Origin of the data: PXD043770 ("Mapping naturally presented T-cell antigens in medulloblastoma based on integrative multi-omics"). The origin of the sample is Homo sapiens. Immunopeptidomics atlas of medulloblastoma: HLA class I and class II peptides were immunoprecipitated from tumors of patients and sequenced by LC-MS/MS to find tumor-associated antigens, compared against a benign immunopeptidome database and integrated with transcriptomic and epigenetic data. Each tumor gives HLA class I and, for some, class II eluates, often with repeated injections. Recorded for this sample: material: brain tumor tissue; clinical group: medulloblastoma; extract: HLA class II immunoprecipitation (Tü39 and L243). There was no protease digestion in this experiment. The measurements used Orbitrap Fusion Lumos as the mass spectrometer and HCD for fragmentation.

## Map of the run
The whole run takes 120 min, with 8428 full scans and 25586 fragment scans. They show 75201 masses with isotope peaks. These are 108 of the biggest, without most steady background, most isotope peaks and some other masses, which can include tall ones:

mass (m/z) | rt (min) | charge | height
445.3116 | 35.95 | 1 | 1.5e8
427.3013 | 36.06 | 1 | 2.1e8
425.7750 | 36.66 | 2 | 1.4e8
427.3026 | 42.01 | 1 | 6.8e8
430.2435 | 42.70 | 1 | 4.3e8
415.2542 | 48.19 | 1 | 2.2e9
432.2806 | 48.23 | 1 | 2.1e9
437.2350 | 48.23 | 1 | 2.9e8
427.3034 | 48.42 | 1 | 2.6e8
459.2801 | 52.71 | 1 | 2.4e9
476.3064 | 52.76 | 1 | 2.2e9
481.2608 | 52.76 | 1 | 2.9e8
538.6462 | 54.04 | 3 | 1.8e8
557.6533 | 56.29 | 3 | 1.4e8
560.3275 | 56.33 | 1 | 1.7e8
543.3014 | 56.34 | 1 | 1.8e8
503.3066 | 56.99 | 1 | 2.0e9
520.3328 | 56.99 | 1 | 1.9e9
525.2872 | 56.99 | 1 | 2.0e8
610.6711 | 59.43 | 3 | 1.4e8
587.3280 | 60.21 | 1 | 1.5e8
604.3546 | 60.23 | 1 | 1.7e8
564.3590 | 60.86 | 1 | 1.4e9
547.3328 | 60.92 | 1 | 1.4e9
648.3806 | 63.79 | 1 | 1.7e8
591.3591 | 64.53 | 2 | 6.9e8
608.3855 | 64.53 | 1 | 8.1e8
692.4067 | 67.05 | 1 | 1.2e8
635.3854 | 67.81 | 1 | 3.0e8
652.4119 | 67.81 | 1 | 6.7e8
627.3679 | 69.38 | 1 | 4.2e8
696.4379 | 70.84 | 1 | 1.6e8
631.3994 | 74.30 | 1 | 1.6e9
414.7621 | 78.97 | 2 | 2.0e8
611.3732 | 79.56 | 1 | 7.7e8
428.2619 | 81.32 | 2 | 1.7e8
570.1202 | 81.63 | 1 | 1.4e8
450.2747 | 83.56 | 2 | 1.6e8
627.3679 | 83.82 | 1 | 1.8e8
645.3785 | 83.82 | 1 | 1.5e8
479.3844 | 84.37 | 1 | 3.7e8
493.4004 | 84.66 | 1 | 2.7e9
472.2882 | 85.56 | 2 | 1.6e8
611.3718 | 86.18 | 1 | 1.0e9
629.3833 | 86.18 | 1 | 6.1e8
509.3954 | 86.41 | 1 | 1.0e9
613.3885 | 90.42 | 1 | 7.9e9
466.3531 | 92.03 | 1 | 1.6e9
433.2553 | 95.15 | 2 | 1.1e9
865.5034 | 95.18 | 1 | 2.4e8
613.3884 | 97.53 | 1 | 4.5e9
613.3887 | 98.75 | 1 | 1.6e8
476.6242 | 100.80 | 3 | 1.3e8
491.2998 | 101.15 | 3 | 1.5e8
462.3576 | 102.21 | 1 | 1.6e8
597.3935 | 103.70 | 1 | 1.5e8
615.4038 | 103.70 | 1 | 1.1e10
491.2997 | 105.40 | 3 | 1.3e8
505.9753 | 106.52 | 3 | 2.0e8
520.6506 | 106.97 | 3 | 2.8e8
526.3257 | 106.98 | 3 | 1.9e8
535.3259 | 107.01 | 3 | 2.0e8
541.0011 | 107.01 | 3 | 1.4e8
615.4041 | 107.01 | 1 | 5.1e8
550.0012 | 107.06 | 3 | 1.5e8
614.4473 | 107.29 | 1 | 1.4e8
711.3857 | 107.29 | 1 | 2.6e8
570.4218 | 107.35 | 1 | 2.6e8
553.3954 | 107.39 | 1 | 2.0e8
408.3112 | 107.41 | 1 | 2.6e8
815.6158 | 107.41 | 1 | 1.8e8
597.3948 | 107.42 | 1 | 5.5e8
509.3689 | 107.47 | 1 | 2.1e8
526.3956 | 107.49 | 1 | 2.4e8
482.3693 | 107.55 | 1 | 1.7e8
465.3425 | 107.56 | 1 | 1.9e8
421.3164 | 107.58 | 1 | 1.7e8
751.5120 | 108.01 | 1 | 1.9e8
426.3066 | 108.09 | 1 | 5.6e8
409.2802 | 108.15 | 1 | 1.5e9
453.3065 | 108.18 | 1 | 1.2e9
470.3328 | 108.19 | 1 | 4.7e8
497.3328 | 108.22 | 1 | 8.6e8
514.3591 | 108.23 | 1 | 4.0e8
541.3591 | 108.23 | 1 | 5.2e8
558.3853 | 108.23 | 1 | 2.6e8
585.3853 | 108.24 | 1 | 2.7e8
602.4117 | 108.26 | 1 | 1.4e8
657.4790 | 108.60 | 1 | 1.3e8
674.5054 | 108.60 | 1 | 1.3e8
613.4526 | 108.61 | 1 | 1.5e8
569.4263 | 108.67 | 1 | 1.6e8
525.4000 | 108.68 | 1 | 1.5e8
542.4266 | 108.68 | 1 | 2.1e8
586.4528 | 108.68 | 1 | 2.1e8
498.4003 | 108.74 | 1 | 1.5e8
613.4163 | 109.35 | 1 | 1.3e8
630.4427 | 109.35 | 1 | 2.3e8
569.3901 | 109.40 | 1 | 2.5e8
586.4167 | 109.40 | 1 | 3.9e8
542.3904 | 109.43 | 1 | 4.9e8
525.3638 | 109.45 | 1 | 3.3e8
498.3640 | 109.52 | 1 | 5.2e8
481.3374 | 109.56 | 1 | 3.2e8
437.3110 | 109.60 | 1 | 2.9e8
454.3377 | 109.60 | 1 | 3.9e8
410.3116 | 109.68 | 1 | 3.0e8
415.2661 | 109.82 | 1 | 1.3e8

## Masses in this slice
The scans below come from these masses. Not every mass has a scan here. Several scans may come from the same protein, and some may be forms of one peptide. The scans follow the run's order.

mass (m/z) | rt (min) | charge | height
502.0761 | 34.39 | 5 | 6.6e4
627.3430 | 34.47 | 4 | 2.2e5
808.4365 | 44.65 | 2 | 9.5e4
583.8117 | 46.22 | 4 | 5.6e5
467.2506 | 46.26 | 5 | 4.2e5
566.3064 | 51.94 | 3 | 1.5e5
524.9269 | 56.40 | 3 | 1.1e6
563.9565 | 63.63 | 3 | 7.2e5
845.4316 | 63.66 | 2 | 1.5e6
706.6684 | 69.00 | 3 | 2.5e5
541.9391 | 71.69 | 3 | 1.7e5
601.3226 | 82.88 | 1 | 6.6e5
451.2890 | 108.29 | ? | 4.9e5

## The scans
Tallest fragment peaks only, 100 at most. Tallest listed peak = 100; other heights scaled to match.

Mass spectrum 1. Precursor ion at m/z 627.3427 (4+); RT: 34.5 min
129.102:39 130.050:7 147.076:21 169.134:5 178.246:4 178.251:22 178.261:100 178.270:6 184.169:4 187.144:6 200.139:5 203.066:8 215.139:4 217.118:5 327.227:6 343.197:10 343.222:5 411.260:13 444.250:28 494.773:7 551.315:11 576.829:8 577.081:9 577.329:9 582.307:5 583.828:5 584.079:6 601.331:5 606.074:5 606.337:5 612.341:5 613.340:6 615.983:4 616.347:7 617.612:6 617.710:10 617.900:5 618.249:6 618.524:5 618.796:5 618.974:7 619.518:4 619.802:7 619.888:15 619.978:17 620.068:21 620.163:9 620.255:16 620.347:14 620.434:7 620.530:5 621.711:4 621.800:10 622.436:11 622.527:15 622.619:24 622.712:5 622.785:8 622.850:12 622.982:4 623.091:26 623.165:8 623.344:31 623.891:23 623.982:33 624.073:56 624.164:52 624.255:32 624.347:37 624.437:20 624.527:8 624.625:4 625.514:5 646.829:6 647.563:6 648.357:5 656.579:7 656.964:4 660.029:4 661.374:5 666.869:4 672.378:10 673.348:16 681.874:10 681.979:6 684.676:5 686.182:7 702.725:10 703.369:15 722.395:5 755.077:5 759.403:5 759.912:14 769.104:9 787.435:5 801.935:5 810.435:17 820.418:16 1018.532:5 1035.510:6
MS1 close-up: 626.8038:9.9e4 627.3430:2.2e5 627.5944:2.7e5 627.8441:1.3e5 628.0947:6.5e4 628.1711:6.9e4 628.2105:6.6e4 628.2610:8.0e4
Matched peaks:
y1+ 147.08
y3+ 343.20
y6+ 673.35
y7+ 820.42
y9+ 1035.51
y10++ 582.31
y11++ 646.83
y12++ 703.37
y13++ 759.91
y14++ 810.44
y16+++ 612.34
y21++++ 576.83
b2+ 203.07
b6+ 601.33
b8+ 759.40
b9++ 444.25
b10++ 494.77
b11++ 551.32
b19++ 1018.53
b22+++ 787.44
y1-NH3+ 130.05
prec-NH3++++ 623.09
y21++++ isotope 577.08
y21++++ 2nd isotope 577.33
prec-NH3++++ isotope 623.34
Sequence: SDAKKAASKTLLEKSQFSDKPVQ
Confidence: 99%
Source protein: Chitinase domain-containing protein 1 (CHID1, Q9BWS9)

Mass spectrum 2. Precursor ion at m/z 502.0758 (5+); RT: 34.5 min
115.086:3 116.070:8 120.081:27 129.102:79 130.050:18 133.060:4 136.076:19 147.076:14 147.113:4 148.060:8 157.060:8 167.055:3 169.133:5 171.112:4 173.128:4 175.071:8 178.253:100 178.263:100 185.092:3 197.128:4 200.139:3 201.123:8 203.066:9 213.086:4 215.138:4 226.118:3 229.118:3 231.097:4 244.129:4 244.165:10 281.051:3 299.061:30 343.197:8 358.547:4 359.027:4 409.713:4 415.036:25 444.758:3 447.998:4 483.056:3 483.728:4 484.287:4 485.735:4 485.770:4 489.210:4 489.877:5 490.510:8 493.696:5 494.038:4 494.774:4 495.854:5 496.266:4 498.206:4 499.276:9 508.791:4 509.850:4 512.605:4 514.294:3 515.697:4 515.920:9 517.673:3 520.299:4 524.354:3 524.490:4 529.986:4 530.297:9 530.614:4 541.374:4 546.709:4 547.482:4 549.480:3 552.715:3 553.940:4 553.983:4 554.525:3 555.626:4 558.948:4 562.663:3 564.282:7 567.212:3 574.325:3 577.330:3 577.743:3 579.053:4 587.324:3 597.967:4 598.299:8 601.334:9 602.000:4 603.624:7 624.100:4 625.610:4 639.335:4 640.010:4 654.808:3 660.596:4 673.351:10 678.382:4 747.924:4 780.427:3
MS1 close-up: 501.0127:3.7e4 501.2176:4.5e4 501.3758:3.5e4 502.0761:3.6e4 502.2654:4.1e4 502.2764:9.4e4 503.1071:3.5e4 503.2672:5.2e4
Same neutral mass as scan 1, at another charge and at about the same time. Recurring here: that scan's b2+, b6+, b10++, y1+, y3+ and y6+.
Matched peaks:
y1+ 147.08
y3+ 343.20
y6+ 673.35
b2+ 203.07
b5+ 530.30
b6+ 601.33
b10++ 494.77
b15+++ 520.30
y1-NH3+ 130.05
y2-NH3+ 229.12
b10-H2O++ 485.77
a2+ 175.07
Imm-F 120.08
Sequence: SDAKKAASKTLLEKSQFSDKPVQ
Confidence: 90%
Source protein: Chitinase domain-containing protein 1 (CHID1, Q9BWS9)

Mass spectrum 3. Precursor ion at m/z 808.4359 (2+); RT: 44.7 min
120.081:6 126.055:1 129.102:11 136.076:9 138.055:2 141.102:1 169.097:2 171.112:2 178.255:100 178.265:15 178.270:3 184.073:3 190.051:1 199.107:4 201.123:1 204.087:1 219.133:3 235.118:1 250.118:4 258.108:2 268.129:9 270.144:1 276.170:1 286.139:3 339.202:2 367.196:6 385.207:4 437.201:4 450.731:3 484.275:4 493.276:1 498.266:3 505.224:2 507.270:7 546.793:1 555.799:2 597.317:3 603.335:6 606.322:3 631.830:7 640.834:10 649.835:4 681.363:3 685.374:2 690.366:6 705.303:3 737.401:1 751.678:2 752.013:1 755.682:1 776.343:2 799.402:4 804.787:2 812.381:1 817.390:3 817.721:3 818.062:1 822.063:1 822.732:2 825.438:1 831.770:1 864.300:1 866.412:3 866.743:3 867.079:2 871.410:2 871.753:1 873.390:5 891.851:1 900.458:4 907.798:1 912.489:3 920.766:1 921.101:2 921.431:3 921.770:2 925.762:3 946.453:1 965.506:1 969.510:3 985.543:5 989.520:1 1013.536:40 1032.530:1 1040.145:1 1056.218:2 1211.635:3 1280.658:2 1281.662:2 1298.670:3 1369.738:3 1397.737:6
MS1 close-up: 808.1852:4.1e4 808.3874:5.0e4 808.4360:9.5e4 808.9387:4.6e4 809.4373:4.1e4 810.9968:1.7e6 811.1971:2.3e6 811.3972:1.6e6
Matched peaks:
y2+ 219.13
y6+ 603.34
b2+ 199.11
b3+ 270.14
b8+ 799.40
b9+ 900.46
b9++ 450.73
b10+ 1013.54
b10++ 507.27
b11++ 555.80
b12+ 1211.64
b12++ 606.32
b13+ 1298.67
b13++ 649.84
b14+ 1397.74
y2-H2O+ 201.12
b10-H2O++ 498.27
b11-H2O++ 546.79
b12-H2O++ 597.32
b13-H2O+ 1280.66
b13-H2O++ 640.83
b14-H2O++ 690.37
a2+ 171.11
a10+ 985.54
a14+ 1369.74
internal-PTS-H2O 268.13
internal-PTS 286.14
internal-PTSV 385.21
internal-PTSVV 484.28
b13-H2O+ isotope 1281.66
Sequence: TPASSRAQTLPTSVVT
Confidence: 99%
Source protein: Spectrin beta chain, non-erythrocytic 1 (SPTBN1, Q01082)

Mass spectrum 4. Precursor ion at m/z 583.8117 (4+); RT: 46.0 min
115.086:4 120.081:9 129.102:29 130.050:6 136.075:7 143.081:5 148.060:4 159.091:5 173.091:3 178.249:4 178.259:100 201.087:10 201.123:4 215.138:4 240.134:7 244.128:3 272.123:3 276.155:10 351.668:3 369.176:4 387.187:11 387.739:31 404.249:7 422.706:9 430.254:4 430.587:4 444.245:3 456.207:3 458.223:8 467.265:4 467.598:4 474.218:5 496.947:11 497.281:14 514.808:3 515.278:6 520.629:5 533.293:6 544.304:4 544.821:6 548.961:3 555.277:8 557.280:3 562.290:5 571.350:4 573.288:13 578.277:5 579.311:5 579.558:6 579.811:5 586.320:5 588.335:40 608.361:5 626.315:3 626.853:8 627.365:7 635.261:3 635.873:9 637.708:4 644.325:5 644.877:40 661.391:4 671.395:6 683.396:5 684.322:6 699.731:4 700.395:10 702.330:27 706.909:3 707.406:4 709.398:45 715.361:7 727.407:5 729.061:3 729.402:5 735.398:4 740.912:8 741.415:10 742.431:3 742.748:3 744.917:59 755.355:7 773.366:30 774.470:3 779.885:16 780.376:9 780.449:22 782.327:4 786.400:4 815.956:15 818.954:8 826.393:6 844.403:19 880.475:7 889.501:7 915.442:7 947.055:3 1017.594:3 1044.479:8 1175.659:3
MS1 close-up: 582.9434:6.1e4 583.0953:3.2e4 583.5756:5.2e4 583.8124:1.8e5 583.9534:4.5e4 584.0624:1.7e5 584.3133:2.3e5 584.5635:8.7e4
Matched peaks:
y1+ 148.06
y2+ 276.16
y3+ 404.25
y4+ 533.29
y5+ 661.39
y6+ 774.47
y6++ 387.74
y7+ 889.50
y8+ 1017.59
y9++ 544.82
y10+ 1175.66
y10++ 588.34
y11++ 644.88
y11+++ 430.25
y12++ 709.40
y13++ 744.92
y13+++ 496.95
y14+++ 520.63
y15++ 815.96
y15+++ 544.30
y16++ 880.48
b1+ 130.05
b3+ 387.19
b4+ 474.22
b5+ 573.29
b6+ 702.33
b6++ 351.67
b7+ 773.37
b8+ 844.40
b8++ 422.71
b9+ 915.44
b9++ 458.22
b10+ 1044.48
b15++ 779.89
b20+++ 729.06
y4-H2O+ 515.28
y11-H2O++ 635.87
y12-H2O++ 700.40
b3-H2O+ 369.18
b4-H2O+ 456.21
b5-H2O+ 555.28
b6-H2O+ 684.32
b7-H2O+ 755.36
b8-H2O+ 826.39
prec-H2O++++ 579.31
prec-NH3++++ 579.56
internal-AA-CO 115.09
internal-AA 143.08
internal-EA-CO 173.09
internal-EA 201.09
internal-LS 201.12
internal-KD 244.13
internal-EAA 272.12
internal-EKSV 444.25
y11+++ isotope 430.59
y13+++ isotope 497.28
prec-NH3++++ isotope 579.81
b20+++ isotope 729.40
Sequence: [Acetyl]-SEKSVEAAAELSAKDLKEKKE
Confidence: 99%
Source protein: Parathymosin (PTMS, P20962)

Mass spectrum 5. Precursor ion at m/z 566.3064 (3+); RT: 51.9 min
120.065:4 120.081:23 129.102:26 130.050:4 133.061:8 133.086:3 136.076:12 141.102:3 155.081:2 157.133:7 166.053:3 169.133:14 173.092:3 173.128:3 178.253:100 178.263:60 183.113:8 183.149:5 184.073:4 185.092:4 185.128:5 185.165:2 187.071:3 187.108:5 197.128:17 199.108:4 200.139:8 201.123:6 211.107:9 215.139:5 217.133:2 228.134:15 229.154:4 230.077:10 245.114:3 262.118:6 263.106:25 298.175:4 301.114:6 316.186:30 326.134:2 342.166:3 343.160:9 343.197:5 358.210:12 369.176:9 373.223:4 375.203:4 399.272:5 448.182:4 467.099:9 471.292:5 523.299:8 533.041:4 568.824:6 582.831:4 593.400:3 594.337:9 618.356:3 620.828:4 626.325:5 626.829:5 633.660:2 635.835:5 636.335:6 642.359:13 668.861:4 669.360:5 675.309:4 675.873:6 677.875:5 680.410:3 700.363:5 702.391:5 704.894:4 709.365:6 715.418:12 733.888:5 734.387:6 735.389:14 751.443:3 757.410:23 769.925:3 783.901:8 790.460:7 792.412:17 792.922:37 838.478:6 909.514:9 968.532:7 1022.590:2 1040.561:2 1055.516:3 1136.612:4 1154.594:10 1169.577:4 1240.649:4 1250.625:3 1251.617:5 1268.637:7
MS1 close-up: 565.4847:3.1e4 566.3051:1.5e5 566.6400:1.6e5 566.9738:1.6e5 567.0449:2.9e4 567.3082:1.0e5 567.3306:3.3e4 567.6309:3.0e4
Matched peaks:
y1+ 120.07
y3+ 316.19
y6+ 680.41
y7+ 751.44
y8+ 838.48
y9+ 909.51
y10+ 1022.59
y11++ 568.82
y12++ 642.36
y13++ 677.88
y14++ 735.39
y15++ 792.41
b2+ 228.13
b3+ 343.16
b6+ 675.31
y2-H2O+ 201.12
y3-H2O+ 298.18
y13-NH3++ 669.36
y15-NH3++ 783.90
b2-NH3+ 211.11
b3-NH3+ 326.13
a2+ 200.14
internal-NDA 301.11
internal-FNL 375.20
internal-NDAF 448.18
Imm-F 120.08
Sequence: INDAFNLASAHKVPVT
Confidence: 99%
Source protein: Aminopeptidase N (ANPEP, P15144)
Probably mixed in: EEGKEKKVNIDFEPFKPIN, 4+, precursor 566.05. Ions: y1+ 133.06, y3+ 343.20, y4+ 471.29, y5+ 618.36, y6+ 715.42

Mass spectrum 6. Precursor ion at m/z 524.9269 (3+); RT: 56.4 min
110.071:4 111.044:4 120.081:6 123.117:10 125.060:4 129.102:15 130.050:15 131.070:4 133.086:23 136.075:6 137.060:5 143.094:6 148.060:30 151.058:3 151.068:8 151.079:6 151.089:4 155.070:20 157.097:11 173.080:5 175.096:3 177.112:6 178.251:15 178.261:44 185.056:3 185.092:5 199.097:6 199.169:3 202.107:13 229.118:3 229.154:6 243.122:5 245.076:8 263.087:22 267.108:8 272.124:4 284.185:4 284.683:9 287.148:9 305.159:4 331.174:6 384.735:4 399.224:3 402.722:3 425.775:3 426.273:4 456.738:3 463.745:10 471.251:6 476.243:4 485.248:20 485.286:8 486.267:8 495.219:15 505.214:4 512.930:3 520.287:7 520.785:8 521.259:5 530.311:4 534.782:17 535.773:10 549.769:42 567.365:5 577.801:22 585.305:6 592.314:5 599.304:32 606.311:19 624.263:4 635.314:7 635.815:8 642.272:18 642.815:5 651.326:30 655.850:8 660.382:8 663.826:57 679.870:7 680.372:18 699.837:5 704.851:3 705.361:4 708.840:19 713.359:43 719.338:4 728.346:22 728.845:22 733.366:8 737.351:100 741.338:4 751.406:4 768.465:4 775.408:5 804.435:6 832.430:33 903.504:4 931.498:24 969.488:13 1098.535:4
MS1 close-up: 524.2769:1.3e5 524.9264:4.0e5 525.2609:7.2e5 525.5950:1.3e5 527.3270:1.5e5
Matched peaks:
y1+ 148.06
y2+ 263.09
y4+ 505.21
y5+ 642.27
y6+ 741.34
y10++ 651.33
y11++ 708.84
y12++ 737.35
b2+ 157.10
b3+ 272.12
b7+ 832.43
b8+ 931.50
b9++ 534.78
b10++ 599.30
b11++ 655.85
b12++ 713.36
y1-H2O+ 130.05
y2-H2O+ 245.08
y5-H2O+ 624.26
y10-NH3++ 642.82
y11-H2O++ 699.84
y12-H2O++ 728.35
y12-NH3++ 728.85
b12-NH3++ 704.85
a2+ 129.10
a7+ 804.44
a8+ 903.50
internal-LD 229.12
internal-HE 267.11
internal-HELD 495.22
Imm-H 110.07
Imm-Y 136.08
Sequence: VGDYRQLVHELDE
Confidence: 99%
Source protein: Proteasome activator complex subunit 1 (PSME1, Q06323)

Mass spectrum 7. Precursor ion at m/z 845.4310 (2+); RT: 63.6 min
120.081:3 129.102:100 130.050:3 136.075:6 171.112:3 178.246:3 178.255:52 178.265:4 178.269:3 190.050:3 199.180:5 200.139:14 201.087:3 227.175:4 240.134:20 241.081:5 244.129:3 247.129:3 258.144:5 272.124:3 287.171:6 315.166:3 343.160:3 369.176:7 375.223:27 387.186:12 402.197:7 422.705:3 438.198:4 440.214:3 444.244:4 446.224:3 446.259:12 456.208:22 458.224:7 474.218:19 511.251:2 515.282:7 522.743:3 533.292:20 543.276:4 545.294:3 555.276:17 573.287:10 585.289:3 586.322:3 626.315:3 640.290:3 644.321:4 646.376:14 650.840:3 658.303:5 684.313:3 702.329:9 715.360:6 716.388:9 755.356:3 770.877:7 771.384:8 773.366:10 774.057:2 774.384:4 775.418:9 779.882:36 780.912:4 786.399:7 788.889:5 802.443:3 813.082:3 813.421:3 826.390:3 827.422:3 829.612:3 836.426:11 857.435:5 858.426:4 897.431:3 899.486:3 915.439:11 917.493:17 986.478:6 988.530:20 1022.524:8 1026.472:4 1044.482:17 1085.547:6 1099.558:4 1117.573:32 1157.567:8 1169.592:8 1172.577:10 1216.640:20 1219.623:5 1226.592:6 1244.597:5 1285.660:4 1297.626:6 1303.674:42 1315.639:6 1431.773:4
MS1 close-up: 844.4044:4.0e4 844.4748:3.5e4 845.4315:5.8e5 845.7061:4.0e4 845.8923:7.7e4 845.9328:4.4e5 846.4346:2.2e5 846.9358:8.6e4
Against scan 4, this peptide measures about 642.37 Da lighter. The peaks in common include scan 4's b5+, b6+, b7+, b8++, b9+, b9++, b10+ and b15++. Moved by the same mass: scan 4's y7+ to 247.13 (y2+ here), y8+ to 375.22 (y3+ here), y10+ to 533.29 (y5+ here).
Matched peaks:
y2+ 247.13
y3+ 375.22
y4+ 446.26
y5+ 533.29
y6+ 646.38
y7+ 775.42
y9+ 917.49
y10+ 988.53
y11+ 1117.57
y12+ 1216.64
y13+ 1303.67
y14+ 1431.77
y14++ 716.39
y15++ 780.91
b1+ 130.05
b3+ 387.19
b4+ 474.22
b5+ 573.29
b6+ 702.33
b7+ 773.37
b8++ 422.71
b9+ 915.44
b9++ 458.22
b10+ 1044.48
b10++ 522.74
b11+ 1157.57
b12+ 1244.60
b13+ 1315.64
b15++ 779.88
y5-H2O+ 515.28
y9-H2O+ 899.49
y11-H2O+ 1099.56
y13-H2O+ 1285.66
b2-H2O+ 241.08
b3-H2O+ 369.18
b4-H2O+ 456.21
b5-H2O+ 555.28
b6-H2O+ 684.31
b7-H2O+ 755.36
b8-H2O+ 826.39
b9-H2O+ 897.43
b10-H2O+ 1026.47
b12-H2O+ 1226.59
b13-H2O+ 1297.63
b15-H2O++ 770.88
a4+ 446.22
a5+ 545.29
prec-H2O++ 836.43
internal-AK 200.14
internal-EA 201.09
internal-EK-H2O 240.13
internal-KD 244.13
internal-EK 258.14
internal-EAA 272.12
internal-SAK 287.17
internal-AKD 315.17
internal-EAAA 343.16
internal-SAKD 402.20
internal-EKSV 444.24
b15-H2O++ isotope 771.38
Sequence: [Acetyl]-SEKSVEAAAELSAKDL
Confidence: 99%
Source protein: Parathymosin (PTMS, P20962)

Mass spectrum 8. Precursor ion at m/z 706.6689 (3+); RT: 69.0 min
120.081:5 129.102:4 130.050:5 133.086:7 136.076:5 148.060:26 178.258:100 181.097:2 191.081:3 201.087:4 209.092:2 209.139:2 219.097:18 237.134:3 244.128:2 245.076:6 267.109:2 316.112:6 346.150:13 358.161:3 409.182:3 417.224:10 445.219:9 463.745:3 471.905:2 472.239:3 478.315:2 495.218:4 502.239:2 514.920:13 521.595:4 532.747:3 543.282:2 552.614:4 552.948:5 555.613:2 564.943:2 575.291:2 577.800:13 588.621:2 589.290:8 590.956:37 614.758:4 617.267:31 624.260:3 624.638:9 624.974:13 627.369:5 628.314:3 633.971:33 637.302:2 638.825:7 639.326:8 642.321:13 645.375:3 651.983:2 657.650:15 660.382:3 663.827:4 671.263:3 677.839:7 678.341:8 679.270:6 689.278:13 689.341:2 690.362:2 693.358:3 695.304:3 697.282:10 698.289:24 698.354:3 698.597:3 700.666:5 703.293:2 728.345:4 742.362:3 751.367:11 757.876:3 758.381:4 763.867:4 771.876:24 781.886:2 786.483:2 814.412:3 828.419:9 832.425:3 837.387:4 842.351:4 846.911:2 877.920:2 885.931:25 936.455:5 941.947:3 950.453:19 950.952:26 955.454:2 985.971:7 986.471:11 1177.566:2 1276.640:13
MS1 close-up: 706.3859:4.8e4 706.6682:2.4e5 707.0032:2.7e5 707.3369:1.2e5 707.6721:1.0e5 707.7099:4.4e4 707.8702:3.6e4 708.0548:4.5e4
Matched peaks:
y1+ 148.06
y2+ 219.10
y7+ 842.35
y12++ 751.37
y14++ 837.39
y16++ 955.45
y16+++ 637.30
b2+ 209.09
b3+ 346.15
b4+ 445.22
b5+ 502.24
b6+ 617.27
b9++ 532.75
b10+ 1177.57
b10++ 589.29
b11+ 1276.64
b11++ 638.83
b13++ 771.88
b14++ 828.42
b15++ 885.93
b16++ 950.45
b17++ 985.97
y1-H2O+ 130.05
y2-H2O+ 201.09
y12-H2O++ 742.36
y15-H2O++ 877.92
b2-H2O+ 191.08
b12-H2O++ 698.35
b16-NH3++ 941.95
a2+ 181.10
a4+ 417.22
prec-H2O+++ 700.67
internal-DEA 316.11
internal-ELD 358.16
internal-HVGD 409.18
internal-HELD 495.22
Imm-Y 136.08
b11++ isotope 639.33
b16++ isotope 950.95
b17++ isotope 986.47
Sequence: [Gln->pyro-Glu]-QPHVGDYRQLVHELDEAE
Confidence: 99%
Source protein: Proteasome activator complex subunit 1 (PSME1, Q06323)

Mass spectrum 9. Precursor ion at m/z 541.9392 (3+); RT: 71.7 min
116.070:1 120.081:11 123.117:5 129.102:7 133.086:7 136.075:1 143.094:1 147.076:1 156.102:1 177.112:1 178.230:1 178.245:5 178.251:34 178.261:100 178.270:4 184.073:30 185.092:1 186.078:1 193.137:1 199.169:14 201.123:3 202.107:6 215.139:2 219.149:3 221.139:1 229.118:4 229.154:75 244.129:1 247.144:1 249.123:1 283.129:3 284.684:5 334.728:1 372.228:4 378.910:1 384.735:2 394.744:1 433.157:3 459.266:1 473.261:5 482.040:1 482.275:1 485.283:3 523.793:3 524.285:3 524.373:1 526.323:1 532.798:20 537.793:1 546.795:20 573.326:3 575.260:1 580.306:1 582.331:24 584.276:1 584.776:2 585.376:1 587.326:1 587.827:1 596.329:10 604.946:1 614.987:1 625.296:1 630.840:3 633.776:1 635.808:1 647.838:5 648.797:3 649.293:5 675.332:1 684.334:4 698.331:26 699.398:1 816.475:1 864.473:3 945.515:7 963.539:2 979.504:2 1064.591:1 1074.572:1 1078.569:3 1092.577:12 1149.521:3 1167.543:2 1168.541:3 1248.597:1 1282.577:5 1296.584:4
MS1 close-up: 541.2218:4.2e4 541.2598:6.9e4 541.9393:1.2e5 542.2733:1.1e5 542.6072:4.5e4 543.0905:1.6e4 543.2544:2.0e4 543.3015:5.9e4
Matched peaks:
y2+ 229.15
b3+ 244.13
b6+ 584.28
b12+ 1168.54
b13+ 1282.58
Sequence: SGVPENSPPCTVNIPI
Confidence: 55%
Source protein: Tubby-related protein 4 (TULP4, Q9NRJ4), if the peptide is right

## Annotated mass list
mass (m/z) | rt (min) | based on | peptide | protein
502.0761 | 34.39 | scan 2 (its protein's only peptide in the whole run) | SDAKKAASKTLLEKSQFSDKPVQ | CHID1 (rests on one peptide)
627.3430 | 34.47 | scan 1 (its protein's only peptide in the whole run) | SDAKKAASKTLLEKSQFSDKPVQ | CHID1 (rests on one peptide)
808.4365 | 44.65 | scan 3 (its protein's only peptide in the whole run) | TPASSRAQTLPTSVVT | SPTBN1 (rests on one peptide)
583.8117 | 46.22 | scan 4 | [Acetyl]-SEKSVEAAAELSAKDLKEKKE | PTMS
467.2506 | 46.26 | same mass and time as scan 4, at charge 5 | [Acetyl]-SEKSVEAAAELSAKDLKEKKE | PTMS
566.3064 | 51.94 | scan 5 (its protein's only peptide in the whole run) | INDAFNLASAHKVPVT | ANPEP (rests on one peptide)
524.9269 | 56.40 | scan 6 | VGDYRQLVHELDE | PSME1
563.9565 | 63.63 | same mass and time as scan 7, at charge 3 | [Acetyl]-SEKSVEAAAELSAKDL | PTMS
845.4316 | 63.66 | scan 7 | [Acetyl]-SEKSVEAAAELSAKDL | PTMS
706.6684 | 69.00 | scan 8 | [Gln->pyro-Glu]-QPHVGDYRQLVHELDEAE | PSME1
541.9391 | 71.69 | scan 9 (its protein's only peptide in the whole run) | SGVPENSPPCTVNIPI (uncertain) | TULP4, if the peptide is right (rests on one peptide)
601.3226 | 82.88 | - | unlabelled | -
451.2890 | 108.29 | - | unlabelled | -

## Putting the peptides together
- Scans 4 and 7: 2 peptides of Parathymosin (PTMS, P20962). These scans cover residues 2-22 of its 102 residues.
- Scans 6 and 8: 2 peptides of Proteasome activator complex subunit 1 (PSME1, Q06323). These scans cover residues 191-208 of its 249 residues.